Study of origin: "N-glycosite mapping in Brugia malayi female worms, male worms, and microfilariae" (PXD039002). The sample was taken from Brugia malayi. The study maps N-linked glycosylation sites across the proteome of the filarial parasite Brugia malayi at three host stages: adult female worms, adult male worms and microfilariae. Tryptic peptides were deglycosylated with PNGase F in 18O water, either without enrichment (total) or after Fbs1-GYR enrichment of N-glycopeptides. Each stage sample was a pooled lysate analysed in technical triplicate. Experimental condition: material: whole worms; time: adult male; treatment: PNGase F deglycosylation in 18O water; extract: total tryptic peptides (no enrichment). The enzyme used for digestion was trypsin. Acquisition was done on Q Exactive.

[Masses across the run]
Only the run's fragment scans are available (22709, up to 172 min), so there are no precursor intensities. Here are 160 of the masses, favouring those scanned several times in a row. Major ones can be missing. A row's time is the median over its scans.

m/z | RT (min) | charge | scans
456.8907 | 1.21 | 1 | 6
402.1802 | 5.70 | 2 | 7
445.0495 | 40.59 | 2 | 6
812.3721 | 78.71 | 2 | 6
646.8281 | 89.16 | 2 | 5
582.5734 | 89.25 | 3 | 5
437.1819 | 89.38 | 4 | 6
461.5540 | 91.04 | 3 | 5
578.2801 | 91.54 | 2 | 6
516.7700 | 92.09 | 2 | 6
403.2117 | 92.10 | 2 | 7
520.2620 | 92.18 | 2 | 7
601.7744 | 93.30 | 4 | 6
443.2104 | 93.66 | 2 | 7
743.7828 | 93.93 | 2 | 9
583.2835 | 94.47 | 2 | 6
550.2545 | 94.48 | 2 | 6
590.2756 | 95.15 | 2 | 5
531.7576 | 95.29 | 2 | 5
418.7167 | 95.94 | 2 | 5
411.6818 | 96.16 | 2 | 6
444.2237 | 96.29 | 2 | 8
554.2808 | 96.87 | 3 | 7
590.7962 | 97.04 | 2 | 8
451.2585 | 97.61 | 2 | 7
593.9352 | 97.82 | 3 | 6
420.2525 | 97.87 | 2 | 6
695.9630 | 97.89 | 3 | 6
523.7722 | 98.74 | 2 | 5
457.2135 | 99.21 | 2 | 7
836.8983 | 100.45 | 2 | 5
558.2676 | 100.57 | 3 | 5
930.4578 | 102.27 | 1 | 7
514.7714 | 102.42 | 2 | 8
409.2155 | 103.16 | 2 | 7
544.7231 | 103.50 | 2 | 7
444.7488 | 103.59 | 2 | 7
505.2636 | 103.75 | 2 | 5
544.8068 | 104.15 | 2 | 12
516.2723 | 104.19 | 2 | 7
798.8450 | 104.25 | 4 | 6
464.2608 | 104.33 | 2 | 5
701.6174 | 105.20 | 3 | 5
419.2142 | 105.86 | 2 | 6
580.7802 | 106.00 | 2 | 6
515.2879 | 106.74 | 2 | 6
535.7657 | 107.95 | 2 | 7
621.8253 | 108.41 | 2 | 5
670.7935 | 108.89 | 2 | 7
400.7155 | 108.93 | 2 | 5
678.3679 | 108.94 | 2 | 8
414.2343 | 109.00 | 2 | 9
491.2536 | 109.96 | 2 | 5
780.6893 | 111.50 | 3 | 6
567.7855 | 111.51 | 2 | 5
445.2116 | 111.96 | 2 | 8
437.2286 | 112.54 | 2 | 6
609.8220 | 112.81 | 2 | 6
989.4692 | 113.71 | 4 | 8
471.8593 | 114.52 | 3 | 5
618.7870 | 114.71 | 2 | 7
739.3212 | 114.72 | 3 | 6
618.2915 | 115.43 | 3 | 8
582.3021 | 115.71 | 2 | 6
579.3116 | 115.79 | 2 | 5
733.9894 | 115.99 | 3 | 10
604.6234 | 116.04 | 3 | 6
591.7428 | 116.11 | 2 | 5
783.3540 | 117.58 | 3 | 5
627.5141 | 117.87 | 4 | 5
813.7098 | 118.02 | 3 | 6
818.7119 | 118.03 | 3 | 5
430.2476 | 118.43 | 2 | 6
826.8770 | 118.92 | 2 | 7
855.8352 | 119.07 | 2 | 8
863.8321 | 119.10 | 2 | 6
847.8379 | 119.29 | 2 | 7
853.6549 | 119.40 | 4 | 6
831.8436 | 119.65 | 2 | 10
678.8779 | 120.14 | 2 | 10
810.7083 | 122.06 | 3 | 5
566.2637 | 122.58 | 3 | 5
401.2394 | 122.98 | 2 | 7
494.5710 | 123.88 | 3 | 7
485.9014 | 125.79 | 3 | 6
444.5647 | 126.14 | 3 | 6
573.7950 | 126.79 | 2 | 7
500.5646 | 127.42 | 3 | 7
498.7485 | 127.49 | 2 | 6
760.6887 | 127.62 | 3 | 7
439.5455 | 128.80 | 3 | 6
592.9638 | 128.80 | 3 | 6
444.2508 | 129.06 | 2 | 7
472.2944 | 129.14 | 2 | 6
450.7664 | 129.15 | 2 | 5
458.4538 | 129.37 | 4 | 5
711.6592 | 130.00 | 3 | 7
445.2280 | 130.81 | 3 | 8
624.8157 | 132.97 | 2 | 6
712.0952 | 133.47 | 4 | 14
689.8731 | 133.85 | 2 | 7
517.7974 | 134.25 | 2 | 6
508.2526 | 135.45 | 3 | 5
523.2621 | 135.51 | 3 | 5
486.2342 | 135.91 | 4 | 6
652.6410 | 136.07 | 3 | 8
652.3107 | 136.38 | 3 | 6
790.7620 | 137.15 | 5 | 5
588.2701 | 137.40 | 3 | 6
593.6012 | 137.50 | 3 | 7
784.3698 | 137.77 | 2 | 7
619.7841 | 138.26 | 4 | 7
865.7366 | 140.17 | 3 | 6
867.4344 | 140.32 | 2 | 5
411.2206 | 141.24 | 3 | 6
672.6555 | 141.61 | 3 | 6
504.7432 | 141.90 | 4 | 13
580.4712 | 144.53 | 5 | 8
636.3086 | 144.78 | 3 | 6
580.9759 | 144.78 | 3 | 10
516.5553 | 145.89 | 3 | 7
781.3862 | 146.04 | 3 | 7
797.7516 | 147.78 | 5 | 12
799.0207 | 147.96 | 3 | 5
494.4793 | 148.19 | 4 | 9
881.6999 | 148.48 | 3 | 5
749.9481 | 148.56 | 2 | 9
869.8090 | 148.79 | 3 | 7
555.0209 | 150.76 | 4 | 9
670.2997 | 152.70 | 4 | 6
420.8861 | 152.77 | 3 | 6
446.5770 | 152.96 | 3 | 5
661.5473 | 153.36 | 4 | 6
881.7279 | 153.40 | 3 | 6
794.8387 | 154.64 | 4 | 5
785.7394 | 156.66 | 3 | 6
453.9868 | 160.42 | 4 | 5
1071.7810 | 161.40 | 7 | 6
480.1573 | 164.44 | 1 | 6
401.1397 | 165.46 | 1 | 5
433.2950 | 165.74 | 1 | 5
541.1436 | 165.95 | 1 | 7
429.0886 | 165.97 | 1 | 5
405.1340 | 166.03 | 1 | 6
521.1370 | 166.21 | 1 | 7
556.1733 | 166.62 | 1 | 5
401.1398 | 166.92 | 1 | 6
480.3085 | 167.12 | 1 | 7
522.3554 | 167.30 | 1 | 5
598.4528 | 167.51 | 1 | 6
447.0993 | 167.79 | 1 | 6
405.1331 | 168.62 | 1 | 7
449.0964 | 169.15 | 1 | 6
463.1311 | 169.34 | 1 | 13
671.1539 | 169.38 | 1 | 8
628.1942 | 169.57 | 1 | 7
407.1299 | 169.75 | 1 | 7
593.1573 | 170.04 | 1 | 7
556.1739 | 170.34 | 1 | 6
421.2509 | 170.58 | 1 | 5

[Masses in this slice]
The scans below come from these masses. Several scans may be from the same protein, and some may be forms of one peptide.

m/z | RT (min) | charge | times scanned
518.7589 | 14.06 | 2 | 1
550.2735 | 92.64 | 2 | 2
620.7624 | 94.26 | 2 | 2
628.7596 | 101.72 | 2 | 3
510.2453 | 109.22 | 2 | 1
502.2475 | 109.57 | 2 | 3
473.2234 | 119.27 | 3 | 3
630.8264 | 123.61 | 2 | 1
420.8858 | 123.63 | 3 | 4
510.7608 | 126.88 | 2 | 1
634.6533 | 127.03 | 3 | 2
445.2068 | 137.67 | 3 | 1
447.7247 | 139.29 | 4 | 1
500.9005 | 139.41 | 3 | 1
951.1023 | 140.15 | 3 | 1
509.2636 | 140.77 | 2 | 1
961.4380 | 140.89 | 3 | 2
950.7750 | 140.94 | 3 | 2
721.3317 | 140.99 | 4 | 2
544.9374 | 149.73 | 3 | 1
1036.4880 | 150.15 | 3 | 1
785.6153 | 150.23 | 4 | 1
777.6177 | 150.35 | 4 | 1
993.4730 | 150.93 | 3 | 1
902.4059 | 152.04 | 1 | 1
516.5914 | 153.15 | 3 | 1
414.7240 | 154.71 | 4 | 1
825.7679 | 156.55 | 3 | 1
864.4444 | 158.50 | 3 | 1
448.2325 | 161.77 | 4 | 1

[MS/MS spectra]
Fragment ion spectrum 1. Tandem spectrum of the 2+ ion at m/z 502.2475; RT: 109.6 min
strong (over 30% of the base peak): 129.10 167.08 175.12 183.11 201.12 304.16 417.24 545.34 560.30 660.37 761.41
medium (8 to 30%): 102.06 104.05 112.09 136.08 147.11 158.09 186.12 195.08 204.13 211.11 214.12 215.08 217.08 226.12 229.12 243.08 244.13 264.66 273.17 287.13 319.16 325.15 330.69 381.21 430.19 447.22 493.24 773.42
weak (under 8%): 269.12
Peak assignments:
- 175.12: y1
- 417.24: y3
- 545.34: y4
- 304.16: y2
- 660.37: y5
- 761.41: y6
- 493.24: precursor-H2O^2+
- 381.21: y6^2+
- 273.17: y4^2+
- 102.06: Imm-E
- 215.08: a2
- 243.08: b2
- 330.69: y5^2+
- 104.05: Imm-M
- 244.13: internal-DK
- 217.08: internal-TD
- 264.66: y4-NH3^2+
- 112.09: Imm-R-NH3
- 158.09: y1-NH3
- 287.13: y2-NH3
Hits: {"(pyro)-QMTDKLER": "99%"}
Protein: Tropomyosin (Bma-lev-11, A0A4E9FPA0)
Looks chimeric with: EVNVLQDGK/2 at m/z 501.27, with y1 147.11, y2 204.13, b2 229.12, y3 319.16, y4 447.22, y5 560.30, y7 773.42

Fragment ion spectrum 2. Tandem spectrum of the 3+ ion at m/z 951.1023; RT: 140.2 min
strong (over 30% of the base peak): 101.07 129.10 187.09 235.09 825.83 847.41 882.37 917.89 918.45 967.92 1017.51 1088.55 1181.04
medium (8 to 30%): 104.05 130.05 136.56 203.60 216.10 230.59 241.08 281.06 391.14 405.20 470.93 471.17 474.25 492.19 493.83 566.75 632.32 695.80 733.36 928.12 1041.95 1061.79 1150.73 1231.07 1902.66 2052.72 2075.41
Peak assignments:
- 918.45: y8
- 1017.51: y9
- 847.41: y7
- 235.09: a2
- 129.10: y1-H2O
- 825.83: b14^2+
- 1088.55: y10
- 882.37: b15^2+
- 917.89: b16^2+
- 101.07: Imm-Q
- 391.14: b3
- 1231.07: y22^2+
- 216.10: internal-NT
- 104.05: Imm-M
- 632.32: y5
- 405.20: y3
- 733.36: y6
- 492.19: b4
Hits: {"MMQTEN(deam)DLDKAQEDLAVANTNLEEK": "70%", "MMQTENDLDKAQ(deam)EDLAVANTNLEEK": "10%"}
Same sequence; the site is what is uncertain.
Protein: Tropomyosin (Bma-lev-11, A0A4E9FPA0), if the peptide is right

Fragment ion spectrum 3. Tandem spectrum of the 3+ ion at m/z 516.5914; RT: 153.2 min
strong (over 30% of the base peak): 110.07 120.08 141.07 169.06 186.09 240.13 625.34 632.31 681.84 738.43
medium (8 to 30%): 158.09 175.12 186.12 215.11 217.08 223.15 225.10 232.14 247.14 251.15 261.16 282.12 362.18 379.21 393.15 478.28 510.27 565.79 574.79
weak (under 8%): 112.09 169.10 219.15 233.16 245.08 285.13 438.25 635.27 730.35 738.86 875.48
Peak assignments:
- 110.07: Imm-H
- 186.09: b2
- 632.31: y11^2+
- 625.34: y5
- 681.84: y12^2+
- 738.43: y6
- 120.08: Imm-F
- 169.06: b2-NH3
- 574.79: y10^2+
- 565.79: y10-H2O^2+
- 478.28: y4
- 158.09: a2
- 379.21: y3
- 175.12: y1
- 510.27: y9^2+
- 232.14: y2
- 362.18: y3-NH3
- 215.11: y2-NH3
- 261.16: internal-LF
- 223.15: internal-HL-CO
- 251.15: internal-HL
- 247.14: internal-FV
- 282.12: internal-GSH
- 217.08: internal-DE-CO
- 225.10: internal-SH
- 219.15: internal-FV-CO
- 438.25: y7^2+
- 245.08: internal-DE
- 112.09: Imm-R-NH3
- 738.86: y13^2+
- 233.16: internal-LF-CO
- 875.48: y7
- 730.35: y13-NH3^2+
Hits: {"ANVDEGSHLFVFGR": "99%"}
Protein: Bm9217 (Bm9217, A0A0K0JYI1)

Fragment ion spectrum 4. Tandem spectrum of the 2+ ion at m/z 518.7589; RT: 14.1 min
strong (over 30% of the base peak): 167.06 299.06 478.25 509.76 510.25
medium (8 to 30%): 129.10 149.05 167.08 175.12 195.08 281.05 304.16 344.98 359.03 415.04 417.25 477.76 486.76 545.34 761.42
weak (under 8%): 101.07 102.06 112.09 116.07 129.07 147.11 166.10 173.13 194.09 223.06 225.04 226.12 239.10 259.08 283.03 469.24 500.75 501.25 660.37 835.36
Compared with scan 1, the neutral mass is about 33.02 Da heavier. The peaks in common include that scan's y1, y2, y3, y4, y5 and y6.
Peak assignments:
- 510.25: precursor-NH3^2+
- 509.76: precursor-H2O^2+
- 175.12: y1
- 545.34: y4
- 761.42: y6
- 417.25: y3
- 486.76: precursor-CH4SO^2+
- 304.16: y2
- 660.37: y5
- 101.07: a1
- 259.08: b2-NH3
- 112.09: Imm-R-NH3
- 102.06: Imm-E
Hits: {"QM(ox)TDKLER": "99%"}
Protein: Tropomyosin (Bma-lev-11, A0A4E9FPA0)

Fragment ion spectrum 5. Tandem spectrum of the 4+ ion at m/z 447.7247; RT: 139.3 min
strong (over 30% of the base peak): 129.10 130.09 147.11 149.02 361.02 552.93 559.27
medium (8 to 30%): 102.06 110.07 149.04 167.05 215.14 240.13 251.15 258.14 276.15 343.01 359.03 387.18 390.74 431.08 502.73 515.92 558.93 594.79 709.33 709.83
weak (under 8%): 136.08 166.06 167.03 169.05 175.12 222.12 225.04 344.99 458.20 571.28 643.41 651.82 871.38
Peak assignments:
- 129.10: y1-H2O
- 559.27: y10^2+
- 130.09: y1-NH3
- 147.11: y1
- 102.06: Imm-E
- 558.93: y15^3+
- 258.14: y2-H2O
- 709.83: y13^2+ isotope
- 709.33: y13^2+
- 502.73: y9^2+
- 515.92: y14^3+
- 276.15: y2
- 215.14: a2
- 594.79: y11^2+
- 387.18: y3-H2O
- 651.82: y12^2+
- 458.20: internal-DRAD
Hits: {"IEKDNALDRADAAEEK": "99%"}
Protein: Tropomyosin (Bma-lev-11, A0A4E9FPA0)

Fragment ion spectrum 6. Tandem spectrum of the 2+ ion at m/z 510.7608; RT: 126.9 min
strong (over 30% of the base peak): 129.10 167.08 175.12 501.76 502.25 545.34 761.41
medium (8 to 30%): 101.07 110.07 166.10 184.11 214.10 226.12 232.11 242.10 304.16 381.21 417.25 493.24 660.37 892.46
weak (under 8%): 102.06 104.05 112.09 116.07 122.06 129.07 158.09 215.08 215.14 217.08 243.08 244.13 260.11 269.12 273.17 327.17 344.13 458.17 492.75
Relative to scan 4, this peptide measures about 16.00 Da lighter. The peaks in common include that scan's y1, y2, y3, y4, y5 and y6.
Peak assignments:
- 502.25: precursor-NH3^2+
- 501.76: precursor-H2O^2+
- 761.41: y6
- 175.12: y1
- 545.34: y4
- 417.25: y3
- 660.37: y5
- 304.16: y2
- 232.11: a2
- 242.10: b2-H2O
- 381.21: y6^2+
- 892.46: y7
- 101.07: a1
- 104.05: Imm-M
- 458.17: b4-H2O
- 243.08: b2-NH3
- 244.13: internal-DK
- 158.09: y1-NH3
- 273.17: y4^2+
- 260.11: b2
- 112.09: Imm-R-NH3
- 344.13: b3-NH3
- 102.06: Imm-E
- 217.08: internal-TD
Hits: {"QMTDKLER": "99%"}
Protein: Tropomyosin (Bma-lev-11, A0A4E9FPA0)

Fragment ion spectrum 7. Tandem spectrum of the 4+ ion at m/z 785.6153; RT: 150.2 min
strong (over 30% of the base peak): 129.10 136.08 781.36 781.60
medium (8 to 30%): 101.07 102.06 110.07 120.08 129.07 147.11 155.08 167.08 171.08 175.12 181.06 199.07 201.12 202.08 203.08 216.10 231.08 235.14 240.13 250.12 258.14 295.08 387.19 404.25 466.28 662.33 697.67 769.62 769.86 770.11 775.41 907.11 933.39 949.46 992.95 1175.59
Peak assignments:
- 129.10: y1-H2O
- 781.60: precursor-NH3^4+ isotope
- 781.36: precursor-NH3^4+
- 769.86: precursor-CH4SO^4+ isotope
- 147.11: y1
- 101.07: Imm-Q
- 102.06: Imm-E
- 770.11: precursor-CH4SO^4+ 2nd isotope
- 295.08: b2
- 258.14: y2-H2O
- 1175.59: y10
- 769.62: precursor-CH4SO^4+
- 933.39: b16^2+
- 404.25: y3
- 775.41: y6
- 662.33: y5
- 231.08: b2-CH4SO
Hits: {"M(ox)M(ox)QTENDLDKAQEDLAVANTNLEEKEK": "90%"}
Protein: Tropomyosin (Bma-lev-11, A0A4E9FPA0)

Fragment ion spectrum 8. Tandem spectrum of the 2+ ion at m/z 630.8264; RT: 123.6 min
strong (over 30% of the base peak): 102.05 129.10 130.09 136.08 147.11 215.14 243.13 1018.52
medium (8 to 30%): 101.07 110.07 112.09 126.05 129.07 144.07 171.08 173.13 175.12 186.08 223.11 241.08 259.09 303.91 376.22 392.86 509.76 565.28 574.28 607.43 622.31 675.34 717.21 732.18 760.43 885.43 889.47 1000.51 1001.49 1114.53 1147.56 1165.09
Peak assignments:
- 215.14: a2
- 129.10: y1-H2O
- 102.05: Imm-E
- 243.13: b2
- 1018.52: y8
- 147.11: y1
- 130.09: y1-NH3
- 101.07: Imm-Q
- 1147.56: y9
- 259.09: internal-EE
- 760.43: y6
- 509.76: y8^2+
- 574.28: y9^2+
- 885.43: b7
- 241.08: internal-EE-H2O
- 565.28: y9-H2O^2+
- 622.31: precursor-NH3^2+
- 1114.53: b9
- 889.47: y7
- 376.22: y3
- 1001.49: y8-NH3
- 1000.51: y8-H2O
- 112.09: Imm-R-NH3
Hits: {"IEEELRDTQK": "99%"}
Protein: Tropomyosin (Bma-lev-11, A0A4E9FPA0)

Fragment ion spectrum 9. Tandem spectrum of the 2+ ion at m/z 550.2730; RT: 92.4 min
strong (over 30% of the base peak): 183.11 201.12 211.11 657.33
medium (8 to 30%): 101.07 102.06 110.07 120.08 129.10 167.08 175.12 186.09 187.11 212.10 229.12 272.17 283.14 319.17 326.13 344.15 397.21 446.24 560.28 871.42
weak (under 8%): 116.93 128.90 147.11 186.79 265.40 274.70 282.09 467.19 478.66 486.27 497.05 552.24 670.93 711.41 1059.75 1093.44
Peak assignments:
- 657.33: y6
- 201.12: a2
- 211.11: b2-H2O
- 326.13: b3-H2O
- 871.42: y8
- 129.10: y1-H2O
- 212.10: internal-PN
- 344.15: b3
- 186.09: internal-NA
- 283.14: internal-PNA
- 102.06: a1
- 229.12: b2
- 560.28: y5
- 446.24: y4
- 147.11: y1
Hits: {"EVDVPNANNK": "99%"}
Protein: 40S ribosomal protein S7 (bma-rps-7, A0A0J9Y8F8)

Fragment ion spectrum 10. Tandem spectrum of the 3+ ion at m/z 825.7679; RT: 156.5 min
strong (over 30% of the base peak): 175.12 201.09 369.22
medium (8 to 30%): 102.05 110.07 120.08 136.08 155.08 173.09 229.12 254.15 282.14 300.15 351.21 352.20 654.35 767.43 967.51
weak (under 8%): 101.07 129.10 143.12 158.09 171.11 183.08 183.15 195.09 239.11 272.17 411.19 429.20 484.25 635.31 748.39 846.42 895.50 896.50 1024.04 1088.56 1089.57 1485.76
Peak assignments:
- 369.22: y3
- 175.12: y1
- 201.09: b2
- 654.35: y6
- 173.09: a2
- 136.08: Imm-Y
- 110.07: Imm-H
- 229.12: internal-VE
- 967.51: y17^2+
- 102.05: a1
- 282.14: b3-H2O
- 767.43: y7
- 351.21: y3-H2O
- 352.20: y3-NH3
- 300.15: b3
- 183.08: b2-H2O
- 1024.04: y18^2+
- 411.19: b4-H2O
- 101.07: Imm-Q
- 272.17: y2
- 1088.56: y19^2+
- 429.20: b4
- 635.31: internal-PLTHGE
- 239.11: internal-TH
- 1485.76: y13
- 143.12: internal-AV-CO
- 484.25: y4
- 171.11: internal-AV
- 158.09: y1-NH3
- 846.42: b15-NH3^2+
- 895.50: y8
- 195.09: internal-HG
Hits: {"EAVELPLTHGELYQQIGIDPPR": "99%"}
Protein: 26S proteasome subunit P45 family protein (Bma-rpt-3, A0A1P6BIG0)

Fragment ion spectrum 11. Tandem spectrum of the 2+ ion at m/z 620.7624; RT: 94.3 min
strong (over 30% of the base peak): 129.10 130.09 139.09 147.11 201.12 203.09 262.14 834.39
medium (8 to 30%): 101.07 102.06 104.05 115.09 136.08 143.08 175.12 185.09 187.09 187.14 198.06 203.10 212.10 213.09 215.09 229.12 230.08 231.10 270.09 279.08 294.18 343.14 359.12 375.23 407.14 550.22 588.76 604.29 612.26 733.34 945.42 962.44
Peak assignments:
- 129.10: y1-H2O
- 147.11: y1
- 130.09: y1-NH3
- 262.14: y2
- 834.39: y7
- 104.05: Imm-M
- 101.07: Imm-Q
- 279.08: b2
- 375.23: y3
- 588.76: precursor-CH4SO^2+
- 962.44: y8
- 102.06: Imm-E
- 612.26: precursor-NH3^2+
- 733.34: y6
- 945.42: y8-NH3
- 604.29: y5
- 407.14: b3
- 343.14: b3-CH4SO
- 215.09: b2-CH4SO
- 359.12: internal-END
Hits: {"M(ox)MQTENDLDK": "75%", "MM(ox)QTENDLDK": "25%"}
Same sequence; the site is what is uncertain.
Protein: Tropomyosin (Bma-lev-11, A0A4E9FPA0)

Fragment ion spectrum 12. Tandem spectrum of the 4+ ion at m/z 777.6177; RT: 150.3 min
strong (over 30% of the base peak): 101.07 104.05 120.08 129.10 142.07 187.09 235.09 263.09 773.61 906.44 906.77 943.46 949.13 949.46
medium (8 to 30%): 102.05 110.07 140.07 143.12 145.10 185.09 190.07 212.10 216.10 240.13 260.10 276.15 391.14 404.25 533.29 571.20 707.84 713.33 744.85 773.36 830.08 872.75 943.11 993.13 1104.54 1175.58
Compared with scan 7, this peptide measures about 31.99 Da lighter. The peaks in common include that scan's y3 and y10. Shifted by that mass: scan 7's b2 to 263.09.
Peak assignments:
- 949.46: y25^3+ isotope
- 104.05: Imm-M
- 906.77: y24^3+ isotope
- 129.10: y1-H2O
- 235.09: a2
- 101.07: Imm-Q
- 949.13: y25^3+
- 263.09: b2
- 773.61: precursor-NH3^4+ isotope
- 906.44: y24^3+
- 102.05: Imm-E
- 1175.58: y10
- 773.36: precursor-NH3^4+
- 872.75: y23^3+
- 404.25: y3
- 391.14: b3
- 1104.54: y9
- 276.15: y2
- 744.85: y26^4+
- 533.29: y4
Hits: {"MMQTENDLDKAQEDLAVANTNLEEKEK": "90%"}
Protein: Tropomyosin (Bma-lev-11, A0A4E9FPA0)

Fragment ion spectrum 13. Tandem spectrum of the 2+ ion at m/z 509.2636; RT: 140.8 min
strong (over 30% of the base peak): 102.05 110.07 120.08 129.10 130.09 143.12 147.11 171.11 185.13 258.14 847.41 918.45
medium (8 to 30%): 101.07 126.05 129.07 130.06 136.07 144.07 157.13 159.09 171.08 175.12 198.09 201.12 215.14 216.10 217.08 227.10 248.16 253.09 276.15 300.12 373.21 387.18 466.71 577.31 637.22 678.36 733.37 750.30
Peak assignments:
- 129.10: y1-H2O
- 847.41: y7
- 143.12: a2
- 147.11: y1
- 171.11: b2
- 918.45: y8
- 130.09: y1-NH3
- 258.14: y2-H2O
- 102.05: Imm-E
- 733.37: y6
- 276.15: y2
- 387.18: y3-H2O
Hits: {"VANTNLEEK": "99%"}
Protein: Tropomyosin (Bma-lev-11, A0A4E9FPA0)

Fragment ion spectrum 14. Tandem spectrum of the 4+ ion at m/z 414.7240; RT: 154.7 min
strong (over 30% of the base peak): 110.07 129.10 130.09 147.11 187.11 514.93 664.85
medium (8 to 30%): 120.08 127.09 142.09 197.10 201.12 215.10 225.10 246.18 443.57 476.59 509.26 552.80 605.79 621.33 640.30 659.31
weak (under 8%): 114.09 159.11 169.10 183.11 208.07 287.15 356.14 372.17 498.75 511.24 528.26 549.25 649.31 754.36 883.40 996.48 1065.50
Peak assignments:
- 514.93: y13^3+
- 187.11: internal-VS
- 130.09: y1-NH3
- 110.07: Imm-H
- 664.85: y11^2+
- 129.10: y1-H2O
- 147.11: y1
- 225.10: internal-SH
- 443.57: y11^3+
- 621.33: y10^2+
- 476.59: y12^3+
- 552.80: y9^2+
- 215.10: internal-DV
- 201.12: a2
- 197.10: internal-SH-CO
- 605.79: b10^2+
- 120.08: Imm-F
- 246.18: y2
- 159.11: internal-VS-CO
- 372.17: internal-SHF
- 169.10: internal-VS-H2O
- 528.26: internal-SHFR
- 356.14: internal-PEE
Hits: {"LDVSHFRPEELSVK": "99%"}
Protein: Bm6045, isoform b (Bm6591, A0A1P6C8F6)

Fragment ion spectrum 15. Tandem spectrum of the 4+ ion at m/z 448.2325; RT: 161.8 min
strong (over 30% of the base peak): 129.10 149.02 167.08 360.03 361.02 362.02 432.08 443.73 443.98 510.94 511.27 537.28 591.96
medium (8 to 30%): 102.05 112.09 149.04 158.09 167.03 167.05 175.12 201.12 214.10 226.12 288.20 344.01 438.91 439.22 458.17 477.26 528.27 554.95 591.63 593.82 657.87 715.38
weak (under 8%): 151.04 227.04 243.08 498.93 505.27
Peak assignments:
- 443.98: precursor-H2O^4+ isotope
- 443.73: precursor-H2O^4+
- 511.27: y12^3+ isotope
- 537.28: y8^2+
- 510.94: y12^3+
- 593.82: y9^2+
- 288.20: y2
- 175.12: y1
- 438.91: y10^3+
- 477.26: y11^3+
- 102.05: Imm-E
- 657.87: y10^2+
- 112.09: Imm-R-NH3
- 458.17: b4-H2O
- 158.09: y1-NH3
- 528.27: y4-H2O
- 715.38: y11^2+
- 243.08: b2-NH3
Hits: {"QMTDKLERIEEELR": "99%"}
Protein: Tropomyosin (Bma-lev-11, A0A4E9FPA0)

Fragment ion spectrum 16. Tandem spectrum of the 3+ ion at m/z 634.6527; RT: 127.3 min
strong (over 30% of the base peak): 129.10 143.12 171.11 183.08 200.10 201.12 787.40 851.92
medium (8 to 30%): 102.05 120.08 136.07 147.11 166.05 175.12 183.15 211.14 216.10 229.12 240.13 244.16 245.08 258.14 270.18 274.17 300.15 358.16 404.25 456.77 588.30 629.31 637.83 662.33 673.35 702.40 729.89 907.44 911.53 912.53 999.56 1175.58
Compared with scan 7, the neutral mass is about 1237.50 Da lighter. The peaks in common include scan 7's y1, y3, y5 and y10.
Peak assignments:
- 851.92: y15^2+
- 200.10: b2
- 171.11: internal-AV
- 183.08: b2-NH3
- 129.10: y1-H2O
- 143.12: internal-AV-CO
- 787.40: y14^2+
- 201.12: internal-DL-CO
- 1175.58: y10
- 673.35: y12^2+
- 245.08: internal-ED
- 258.14: y2-H2O
- 102.05: Imm-E
- 729.89: y13^2+
- 637.83: y11^2+
- 229.12: internal-DL
- 216.10: internal-NT
- 147.11: y1
- 907.44: y16-NH3^2+
- 300.15: internal-DLA
- 662.33: y5
- 404.25: y3
- 629.31: y11-NH3^2+
- 358.16: internal-EDL
- 588.30: y10^2+
Hits: {"AQEDLAVANTNLEEKEK": "99%"}
Protein: Tropomyosin (Bma-lev-11, A0A4E9FPA0)

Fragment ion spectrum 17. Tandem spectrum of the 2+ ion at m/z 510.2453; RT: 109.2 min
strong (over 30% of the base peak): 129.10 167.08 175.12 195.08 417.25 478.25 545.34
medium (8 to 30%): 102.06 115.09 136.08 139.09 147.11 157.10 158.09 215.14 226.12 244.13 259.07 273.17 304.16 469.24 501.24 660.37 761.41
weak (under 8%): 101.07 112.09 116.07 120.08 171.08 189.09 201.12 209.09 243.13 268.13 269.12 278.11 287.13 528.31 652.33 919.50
Against scan 1, this peptide measures about 16.00 Da heavier. Recurring here: that scan's y1, y2, y3, y4, y4^2+, y5 and y6. Moved by the same mass: scan 1's b2 to 259.07.
Peak assignments:
- 478.25: precursor-CH4SO^2+
- 175.12: y1
- 417.25: y3
- 545.34: y4
- 195.08: b2-CH4SO
- 304.16: y2
- 660.37: y5
- 259.07: b2
- 761.41: y6
- 158.09: y1-NH3
- 102.06: Imm-E
- 273.17: y4^2+
- 244.13: internal-DK
- 215.14: internal-LE-CO
- 501.24: precursor-H2O^2+
- 287.13: y2-NH3
- 528.31: y4-NH3
- 243.13: internal-LE
- 652.33: b6-CH4SO
- 101.07: Imm-Q
- 112.09: Imm-R-NH3
Hits: {"(pyro)-QM(ox)TDKLER": "99%"}
Protein: Tropomyosin (Bma-lev-11, A0A4E9FPA0)

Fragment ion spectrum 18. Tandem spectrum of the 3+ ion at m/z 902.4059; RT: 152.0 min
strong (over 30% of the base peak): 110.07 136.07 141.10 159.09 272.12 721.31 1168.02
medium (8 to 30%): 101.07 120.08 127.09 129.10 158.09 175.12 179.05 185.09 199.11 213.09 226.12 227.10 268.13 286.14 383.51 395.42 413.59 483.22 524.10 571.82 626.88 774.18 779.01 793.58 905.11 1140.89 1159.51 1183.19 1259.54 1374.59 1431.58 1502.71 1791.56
Peak assignments: none
Hits: unidentified

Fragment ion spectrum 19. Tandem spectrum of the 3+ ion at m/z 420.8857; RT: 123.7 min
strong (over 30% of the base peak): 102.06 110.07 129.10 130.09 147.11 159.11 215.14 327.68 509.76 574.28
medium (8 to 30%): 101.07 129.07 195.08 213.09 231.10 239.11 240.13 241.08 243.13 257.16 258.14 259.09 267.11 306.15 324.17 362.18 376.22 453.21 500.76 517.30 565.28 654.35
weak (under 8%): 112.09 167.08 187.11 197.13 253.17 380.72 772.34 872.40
The same neutral mass as scan 8, in a different charge state and at about the same time. Recurring here: that scan's b2, y1, y3, y8^2+ and y9^2+.
Peak assignments:
- 574.28: y9^2+
- 129.10: y1-H2O
- 509.76: y8^2+
- 130.09: y1-NH3
- 215.14: a2
- 102.06: Imm-E
- 147.11: y1
- 565.28: y9-H2O^2+
- 243.13: b2
- 258.14: y2-NH3
- 101.07: Imm-Q
- 500.76: y8-H2O^2+
- 257.16: y2-H2O
- 376.22: y3
- 380.72: y6^2+
- 112.09: Imm-R-NH3
Hits: {"IEEELRDTQK": "99%"}
Protein: Tropomyosin (Bma-lev-11, A0A4E9FPA0)
Looks chimeric with: SVHELQK/2 at m/z 420.73, with b2 187.11, b3 324.17, b4 453.21, y4 517.30, y5 654.35

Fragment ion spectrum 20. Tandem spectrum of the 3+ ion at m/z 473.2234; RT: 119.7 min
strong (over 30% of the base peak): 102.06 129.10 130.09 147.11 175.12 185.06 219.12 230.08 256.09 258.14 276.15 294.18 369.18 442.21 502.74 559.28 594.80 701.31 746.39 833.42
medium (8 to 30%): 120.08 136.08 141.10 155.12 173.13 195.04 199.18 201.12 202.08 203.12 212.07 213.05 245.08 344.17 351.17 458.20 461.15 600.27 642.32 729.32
Compared with scan 5, this peptide measures about 370.22 Da lighter. Shared peaks include that scan's y1, y2, y9^2+, y10^2+ and y11^2+.
Peak assignments:
- 129.10: y1-H2O
- 502.74: y9^2+
- 147.11: y1
- 230.08: b2
- 594.80: y11^2+
- 130.09: y1-NH3
- 102.06: Imm-E
- 559.28: y10^2+
- 258.14: y2-H2O
- 276.15: y2
- 458.20: internal-DRAD
- 213.05: b2-NH3
- 212.07: b2-H2O
- 202.08: a2
Hits: {"DNALDRADAAEEK": "90%"}
Protein: Tropomyosin (Bma-lev-11, A0A4E9FPA0)

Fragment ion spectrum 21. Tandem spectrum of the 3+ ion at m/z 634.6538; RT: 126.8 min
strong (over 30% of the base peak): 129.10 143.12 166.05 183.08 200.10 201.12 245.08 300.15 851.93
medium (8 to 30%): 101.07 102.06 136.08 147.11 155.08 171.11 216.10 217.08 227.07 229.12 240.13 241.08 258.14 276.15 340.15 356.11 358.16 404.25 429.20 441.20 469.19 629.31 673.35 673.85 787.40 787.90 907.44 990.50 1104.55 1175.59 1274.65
The same precursor as scan 16. Shared peaks include that scan's b2, y1, y3, y10, y12^2+, y14^2+ and y15^2+.
Peak assignments:
- 200.10: b2
- 129.10: y1-H2O
- 851.93: y15^2+
- 183.08: b2-NH3
- 245.08: internal-ED
- 201.12: internal-DL-CO
- 143.12: internal-AV-CO
- 300.15: internal-DLA
- 229.12: internal-DL
- 258.14: y2-H2O
- 358.16: internal-EDL
- 787.90: y14^2+ isotope
- 1175.59: y10
- 340.15: internal-EDL-H2O
- 404.25: y3
- 673.85: y12^2+ isotope
- 216.10: internal-NT
- 673.35: y12^2+
- 102.06: Imm-E
- 171.11: internal-AV
- 629.31: y11-NH3^2+
- 227.07: internal-ED-H2O
- 1104.55: y9
- 101.07: Imm-Q
- 429.20: internal-EDLA
- 787.40: y14^2+
- 147.11: y1
- 276.15: y2
- 907.44: y16-NH3^2+
- 990.50: y8
- 217.08: internal-ED-CO
- 1274.65: y11
Hits: {"AQEDLAVANTNLEEKEK": "99%"}
Protein: Tropomyosin (Bma-lev-11, A0A4E9FPA0)

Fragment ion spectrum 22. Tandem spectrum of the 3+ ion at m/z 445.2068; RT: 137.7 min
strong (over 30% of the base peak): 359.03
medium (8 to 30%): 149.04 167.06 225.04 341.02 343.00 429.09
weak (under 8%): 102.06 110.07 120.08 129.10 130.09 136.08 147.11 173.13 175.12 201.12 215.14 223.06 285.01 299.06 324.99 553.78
Peak assignments:
- 120.08: Imm-F
- 129.10: y1-H2O
- 147.11: y1
- 102.06: Imm-E
- 136.08: Imm-Y
- 130.09: y1-NH3
Hits: {"KDQNDFEFYK": "60%"}
Protein: 26S proteasome subunit P45 family protein (Bma-rpt-3, A0A1P6BIG0), if the peptide is right

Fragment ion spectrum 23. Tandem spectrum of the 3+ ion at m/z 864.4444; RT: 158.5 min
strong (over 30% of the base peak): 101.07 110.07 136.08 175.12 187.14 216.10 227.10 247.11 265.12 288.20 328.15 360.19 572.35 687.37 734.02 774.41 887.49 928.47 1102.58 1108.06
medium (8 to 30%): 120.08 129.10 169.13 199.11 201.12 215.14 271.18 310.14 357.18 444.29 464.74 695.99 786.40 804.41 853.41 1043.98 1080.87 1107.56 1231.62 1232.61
Peak assignments:
- 774.41: y7
- 572.35: y5
- 187.14: internal-TI-CO
- 887.49: y8
- 175.12: y1
- 247.11: b2-H2O
- 360.19: b3-H2O
- 101.07: Imm-Q
- 1102.58: y10
- 1108.06: y20^2+ isotope
- 136.08: Imm-Y
- 227.10: internal-PE
- 265.12: b2
- 288.20: y2
- 687.37: y6
- 328.15: internal-PET
- 216.10: internal-SQ
- 444.29: y4
- 786.40: b7-H2O
- 310.14: internal-PET-H2O
- 1231.62: y11
- 199.11: internal-PE-CO
- 215.14: internal-TI
- 201.12: internal-TV
- 357.18: internal-LQD
- 804.41: b7
- 271.18: y2-NH3
- 1107.56: y20^2+
Hits: {"YTIPETVLQDSLESQLSDQGVLR": "99%"}
Protein: Bm6045, isoform b (Bm6591, A0A1P6C8F6)

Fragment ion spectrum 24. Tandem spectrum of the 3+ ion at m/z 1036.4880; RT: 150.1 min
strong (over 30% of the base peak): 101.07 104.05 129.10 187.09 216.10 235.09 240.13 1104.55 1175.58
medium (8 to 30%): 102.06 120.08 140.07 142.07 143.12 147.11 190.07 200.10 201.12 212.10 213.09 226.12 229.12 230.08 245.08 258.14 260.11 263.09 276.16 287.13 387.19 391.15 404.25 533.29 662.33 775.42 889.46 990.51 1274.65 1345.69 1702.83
Same neutral mass as scan 12, at another charge and at about the same time. The peaks in common include scan 12's b2, b3, y2, y3, y4, y9 and y10.
Peak assignments:
- 129.10: y1-H2O
- 101.07: Imm-Q
- 104.05: Imm-M
- 235.09: a2
- 1175.58: y10
- 1104.55: y9
- 216.10: internal-NT
- 533.29: y4
- 258.14: y2-H2O
- 260.11: internal-MQ
- 263.09: b2
- 276.16: y2
- 404.25: y3
- 1274.65: y11
- 1345.69: y12
- 102.06: Imm-E
- 662.33: y5
- 990.51: y8
- 230.08: internal-ND
- 201.12: internal-DL-CO
- 889.46: y7
- 287.13: internal-ANT
- 245.08: b2-H2O
- 775.42: y6
- 387.19: internal-EEK
- 200.10: internal-AQ
- 1702.83: y15
- 391.15: b3
- 229.12: internal-DL
- 147.11: y1
Hits: {"MMQTENDLDKAQEDLAVANTNLEEKEK": "99%"}
Protein: Tropomyosin (Bma-lev-11, A0A4E9FPA0)

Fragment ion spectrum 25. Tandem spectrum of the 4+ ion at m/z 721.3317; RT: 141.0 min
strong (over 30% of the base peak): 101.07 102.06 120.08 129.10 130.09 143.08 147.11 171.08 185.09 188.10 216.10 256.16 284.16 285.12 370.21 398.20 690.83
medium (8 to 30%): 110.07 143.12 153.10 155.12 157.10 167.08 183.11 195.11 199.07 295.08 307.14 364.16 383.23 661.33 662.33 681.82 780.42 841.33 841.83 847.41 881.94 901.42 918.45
Compared with scan 7, the neutral mass is about 257.13 Da lighter. The peaks in common include scan 7's b2 and y1. Moved by the same mass: scan 7's y10 to 918.45 (y8 here).
Peak assignments:
- 129.10: y1-H2O
- 130.09: y1-NH3
- 147.11: y1
- 102.06: Imm-E
- 101.07: Imm-Q
- 295.08: b2
- 918.45: y8
- 847.41: y7
- 841.83: b14^2+ isotope
- 841.33: b14^2+
- 901.42: y8-NH3
Hits: {"M(ox)M(ox)QTENDLDKAQEDLAVANTNLEEK": "60%"}
Protein: Tropomyosin (Bma-lev-11, A0A4E9FPA0), if the peptide is right

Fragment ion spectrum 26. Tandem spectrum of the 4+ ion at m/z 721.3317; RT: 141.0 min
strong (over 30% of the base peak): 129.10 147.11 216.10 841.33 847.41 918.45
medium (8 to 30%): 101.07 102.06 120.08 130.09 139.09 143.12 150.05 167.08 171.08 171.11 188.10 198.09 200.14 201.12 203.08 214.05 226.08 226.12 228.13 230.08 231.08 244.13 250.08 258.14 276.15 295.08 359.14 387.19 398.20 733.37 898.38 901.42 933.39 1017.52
Relative to scan 7, this peptide measures about 257.13 Da lighter. Shared peaks include that scan's b2, b16^2+ and y1. Shifted by that mass: scan 7's y10 to 918.45 (y8 here).
Peak assignments:
- 129.10: y1-H2O
- 918.45: y8
- 841.33: b14^2+
- 847.41: y7
- 147.11: y1
- 295.08: b2
- 258.14: y2-H2O
- 102.06: Imm-E
- 130.09: y1-NH3
- 1017.52: y9
- 733.37: y6
- 101.07: Imm-Q
- 231.08: b2-CH4SO
- 387.19: y3-H2O
- 276.15: y2
- 933.39: b16^2+
- 901.42: y8-NH3
- 359.14: b3-CH4SO
Hits: {"M(ox)M(ox)QTENDLDKAQEDLAVANTNLEEK": "90%"}
Protein: Tropomyosin (Bma-lev-11, A0A4E9FPA0)

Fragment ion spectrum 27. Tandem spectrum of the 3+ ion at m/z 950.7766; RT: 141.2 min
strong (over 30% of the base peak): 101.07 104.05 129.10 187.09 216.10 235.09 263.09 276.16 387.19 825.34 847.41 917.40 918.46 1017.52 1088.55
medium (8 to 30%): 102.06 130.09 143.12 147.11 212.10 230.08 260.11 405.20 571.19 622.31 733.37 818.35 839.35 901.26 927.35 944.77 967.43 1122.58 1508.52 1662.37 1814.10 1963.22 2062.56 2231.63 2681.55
Relative to scan 26, this peptide measures about 31.99 Da lighter. Recurring here: scan 26's y1, y2, y6, y7, y8 and y9. Moved by the same mass, divided by the ion's charge: that scan's b2 to 263.09, b14^2+ to 825.34, b16^2+ to 917.40.
Peak assignments:
- 1017.52: y9
- 101.07: Imm-Q
- 918.46: y8
- 129.10: y1-H2O
- 847.41: y7
- 104.05: Imm-M
- 1088.55: y10
- 235.09: a2
- 387.19: y3-H2O
- 825.34: b14^2+
- 216.10: internal-NT
- 263.09: b2
- 276.16: y2
- 917.40: b16^2+
- 733.37: y6
- 130.09: y1-NH3
- 230.08: internal-ND
- 147.11: y1
- 944.77: precursor-H2O^3+
- 260.11: internal-MQ
- 405.20: y3
- 102.06: Imm-E
Hits: {"MMQTENDLDKAQEDLAVANTNLEEK": "90%"}
Protein: Tropomyosin (Bma-lev-11, A0A4E9FPA0)

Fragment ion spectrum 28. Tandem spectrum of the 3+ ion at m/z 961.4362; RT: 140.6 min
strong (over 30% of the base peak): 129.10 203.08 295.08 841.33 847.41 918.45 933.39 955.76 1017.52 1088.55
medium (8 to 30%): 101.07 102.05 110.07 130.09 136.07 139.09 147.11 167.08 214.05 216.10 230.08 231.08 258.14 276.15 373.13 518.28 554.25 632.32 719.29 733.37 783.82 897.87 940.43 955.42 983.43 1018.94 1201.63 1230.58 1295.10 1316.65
The same neutral mass as scan 26, at another charge and at about the same time. Recurring here: that scan's b14^2+, b16^2+, y1, y2, y6, y7, y8 and y9.
Peak assignments:
- 918.45: y8
- 129.10: y1-H2O
- 1017.52: y9
- 847.41: y7
- 1088.55: y10
- 295.08: b2
- 955.76: precursor-NH3^3+
- 933.39: b16^2+
- 841.33: b14^2+
- 733.37: y6
- 231.08: b2-CH4SO
- 897.87: b15^2+
- 102.05: Imm-E
- 518.28: y4
- 147.11: y1
- 230.08: internal-ND
- 632.32: y5
- 955.42: precursor-H2O^3+
- 1201.63: y11
- 276.15: y2
- 101.07: Imm-Q
- 258.14: y2-H2O
- 1316.65: y12
- 216.10: internal-NT
- 1230.58: y22^2+
- 783.82: b13^2+
- 373.13: internal-QED
- 130.09: y1-NH3
- 719.29: b12^2+
Hits: {"M(ox)M(ox)QTENDLDKAQEDLAVANTNLEEK": "99%"}
Protein: Tropomyosin (Bma-lev-11, A0A4E9FPA0)

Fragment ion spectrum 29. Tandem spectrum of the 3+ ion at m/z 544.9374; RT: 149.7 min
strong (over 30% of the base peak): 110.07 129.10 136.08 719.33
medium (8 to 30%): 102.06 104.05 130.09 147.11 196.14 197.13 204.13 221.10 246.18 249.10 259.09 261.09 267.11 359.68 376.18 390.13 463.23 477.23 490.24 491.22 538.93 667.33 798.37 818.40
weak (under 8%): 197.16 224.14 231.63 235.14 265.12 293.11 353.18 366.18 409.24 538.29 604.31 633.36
Peak assignments:
- 136.08: Imm-Y
- 110.07: Imm-H
- 129.10: y1-H2O
- 719.33: b6-NH3
- 147.11: y1
- 102.06: Imm-E
- 538.93: precursor-H2O^3+
- 104.05: Imm-M
- 359.68: b6-H2O^2+
- 130.09: y1-NH3
- 667.33: y5
- 491.22: b4-NH3
- 798.37: y6
- 818.40: b7-NH3
- 259.09: internal-EE
- 249.10: internal-EH-H2O
- 261.09: internal-ME
- 267.11: internal-EH
- 246.18: y2
- 390.13: internal-MEE
- 490.24: b4-H2O
- 224.14: b2-H2O
- 538.29: y4
- 353.18: b3-H2O
- 604.31: b5-NH3
- 409.24: y3
- 293.11: internal-EY
- 366.18: internal-HLD
- 265.12: internal-EY-CO
Hits: {"QLEHLDVMEEYVK": "99%"}
Protein: 26S proteasome subunit P45 family protein (Bma-rpt-3, A0A1P6BIG0)

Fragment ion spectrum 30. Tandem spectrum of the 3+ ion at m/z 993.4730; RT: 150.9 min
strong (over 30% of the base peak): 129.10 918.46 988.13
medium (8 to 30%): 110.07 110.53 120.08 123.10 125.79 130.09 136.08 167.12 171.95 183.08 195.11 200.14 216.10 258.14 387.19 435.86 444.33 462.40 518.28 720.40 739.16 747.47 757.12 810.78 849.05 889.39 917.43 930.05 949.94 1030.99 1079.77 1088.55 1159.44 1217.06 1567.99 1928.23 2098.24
Compared with scan 27, this peptide measures about 128.09 Da heavier. The peaks in common include that scan's y8 and y10. Moved by the same mass, divided by the ion's charge: that scan's b14^2+ to 889.39 (b15^2+ here).
Peak assignments:
- 129.10: y1-H2O
- 918.46: y8
- 1030.99: b18^2+
- 258.14: y2-H2O
- 518.28: y4
- 889.39: b15^2+
- 387.19: y3-H2O
- 1088.55: y10
- 130.09: y1-NH3
Hits: {"KMMQTENDLDKAQEDLAVANTNLEEK": "60%"}
Protein: Tropomyosin (Bma-lev-11, A0A4E9FPA0), if the peptide is right

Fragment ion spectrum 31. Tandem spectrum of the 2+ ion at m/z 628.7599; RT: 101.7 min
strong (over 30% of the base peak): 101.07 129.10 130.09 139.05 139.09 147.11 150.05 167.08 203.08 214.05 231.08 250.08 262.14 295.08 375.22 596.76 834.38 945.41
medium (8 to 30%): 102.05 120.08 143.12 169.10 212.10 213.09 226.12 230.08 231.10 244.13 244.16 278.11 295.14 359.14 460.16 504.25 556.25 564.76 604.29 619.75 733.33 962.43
Peak assignments:
- 130.09: y1-NH3
- 147.11: y1
- 262.14: y2
- 129.10: y1-H2O
- 834.38: y7
- 295.08: b2
- 231.08: b2-CH4SO
- 945.41: y8-NH3
- 101.07: Imm-Q
- 596.76: precursor-CH4SO^2+
- 375.22: y3
- 733.33: y6
- 619.75: precursor-H2O^2+
- 962.43: y8
- 604.29: y5
- 102.05: Imm-E
- 244.13: y2-H2O
- 359.14: b3-CH4SO
- 213.09: internal-TE-H2O
- 230.08: internal-ND
- 460.16: internal-TEND
- 231.10: internal-TE
Hits: {"M(ox)M(ox)QTENDLDK": "99%"}
Protein: Tropomyosin (Bma-lev-11, A0A4E9FPA0)

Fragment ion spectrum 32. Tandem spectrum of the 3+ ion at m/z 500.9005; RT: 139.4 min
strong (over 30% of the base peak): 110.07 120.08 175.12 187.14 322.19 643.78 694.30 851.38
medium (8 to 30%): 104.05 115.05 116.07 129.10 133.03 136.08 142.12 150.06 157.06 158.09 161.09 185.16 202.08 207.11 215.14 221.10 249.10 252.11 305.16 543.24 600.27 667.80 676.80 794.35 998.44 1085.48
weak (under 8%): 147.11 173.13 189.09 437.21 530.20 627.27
Peak assignments:
- 322.19: y2
- 110.07: Imm-H
- 120.08: Imm-F
- 643.78: y11^2+
- 187.14: a2
- 851.38: y7
- 694.30: y12^2+
- 175.12: y1
- 202.08: internal-SN
- 215.14: b2
- 136.08: Imm-Y
- 600.27: y4
- 252.11: internal-GGH
- 998.44: y8
- 543.24: y9^2+
- 161.09: internal-TS-CO
- 158.09: y1-NH3
- 115.05: internal-GG
- 305.16: y2-NH3
- 794.35: y6
- 437.21: y3
- 189.09: internal-TS
Hits: {"ITSNSFGGHYDFR": "99%"}
Protein: Bm9217 (Bm9217, A0A0K0JYI1)

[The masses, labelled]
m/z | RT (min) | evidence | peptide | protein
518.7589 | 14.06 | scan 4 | QM(ox)TDKLER | Bma-lev-11
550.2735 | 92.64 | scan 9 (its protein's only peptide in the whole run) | EVDVPNANNK | bma-rps-7 (rests on one peptide)
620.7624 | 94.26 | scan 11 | M(ox)MQTENDLDK (site uncertain) | Bma-lev-11
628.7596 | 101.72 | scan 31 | M(ox)M(ox)QTENDLDK | Bma-lev-11
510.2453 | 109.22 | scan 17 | (pyro)-QM(ox)TDKLER | Bma-lev-11
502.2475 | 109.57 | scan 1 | (pyro)-QMTDKLER | Bma-lev-11
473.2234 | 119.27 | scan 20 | DNALDRADAAEEK | Bma-lev-11
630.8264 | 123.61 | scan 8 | IEEELRDTQK | Bma-lev-11
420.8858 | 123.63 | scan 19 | IEEELRDTQK | Bma-lev-11
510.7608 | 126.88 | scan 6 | QMTDKLER | Bma-lev-11
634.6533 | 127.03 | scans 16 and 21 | AQEDLAVANTNLEEKEK | Bma-lev-11
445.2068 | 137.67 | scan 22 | KDQNDFEFYK (uncertain) | Bma-rpt-3, if the peptide is right
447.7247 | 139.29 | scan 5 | IEKDNALDRADAAEEK | Bma-lev-11
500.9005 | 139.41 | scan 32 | ITSNSFGGHYDFR | Bm9217 (A0A0K0JYI1)
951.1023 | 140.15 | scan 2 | MMQTEN(deam)DLDKAQEDLAVANTNLEEK (uncertain) | Bma-lev-11, if the peptide is right
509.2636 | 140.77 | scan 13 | VANTNLEEK | Bma-lev-11
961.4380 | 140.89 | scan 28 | M(ox)M(ox)QTENDLDKAQEDLAVANTNLEEK | Bma-lev-11
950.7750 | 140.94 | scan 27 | MMQTENDLDKAQEDLAVANTNLEEK | Bma-lev-11
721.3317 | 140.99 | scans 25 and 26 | M(ox)M(ox)QTENDLDKAQEDLAVANTNLEEK | Bma-lev-11
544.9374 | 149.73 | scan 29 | QLEHLDVMEEYVK | Bma-rpt-3
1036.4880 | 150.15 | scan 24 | MMQTENDLDKAQEDLAVANTNLEEKEK | Bma-lev-11
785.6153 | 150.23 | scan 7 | M(ox)M(ox)QTENDLDKAQEDLAVANTNLEEKEK | Bma-lev-11
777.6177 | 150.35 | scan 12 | MMQTENDLDKAQEDLAVANTNLEEKEK | Bma-lev-11
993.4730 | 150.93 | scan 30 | KMMQTENDLDKAQEDLAVANTNLEEK (uncertain) | Bma-lev-11, if the peptide is right
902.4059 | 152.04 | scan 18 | no label | -
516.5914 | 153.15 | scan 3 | ANVDEGSHLFVFGR | Bm9217 (A0A0K0JYI1)
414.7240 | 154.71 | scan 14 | LDVSHFRPEELSVK | Bm6045, isoform b (A0A1P6C8F6)
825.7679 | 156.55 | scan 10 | EAVELPLTHGELYQQIGIDPPR | Bma-rpt-3
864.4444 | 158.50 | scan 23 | YTIPETVLQDSLESQLSDQGVLR | Bm6045, isoform b (A0A1P6C8F6)
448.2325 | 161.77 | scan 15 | QMTDKLERIEEELR | Bma-lev-11

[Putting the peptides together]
- Scans 1, 4, 5, 6, 7, 8, 11, 12, 13, 15, 16, 17, 19, 20, 21, 24, 26, 27, 28 and 31: 10 peptides of Tropomyosin (Bma-lev-11, A0A4E9FPA0). These scans cover residues 13-28, 31-48 and 50-76 of its 103 residues. Scans 2, 25 and 30 may belong here too.
- Scans 3 and 32: 2 peptides of Bm9217 (Bm9217, A0A0K0JYI1). These scans cover residues 87-99 and 113-126 of its 184 residues.
- Scans 10 and 29: 2 peptides of 26S proteasome subunit P45 family protein (Bma-rpt-3, A0A1P6BIG0). These scans cover residues 40-52 and 169-190 of its 408 residues. Scan 22 may belong here too.
- Scans 14 and 23: 2 peptides of Bm6045, isoform b (Bm6591, A0A1P6C8F6). These scans cover residues 66-79 and 109-131 of its 158 residues.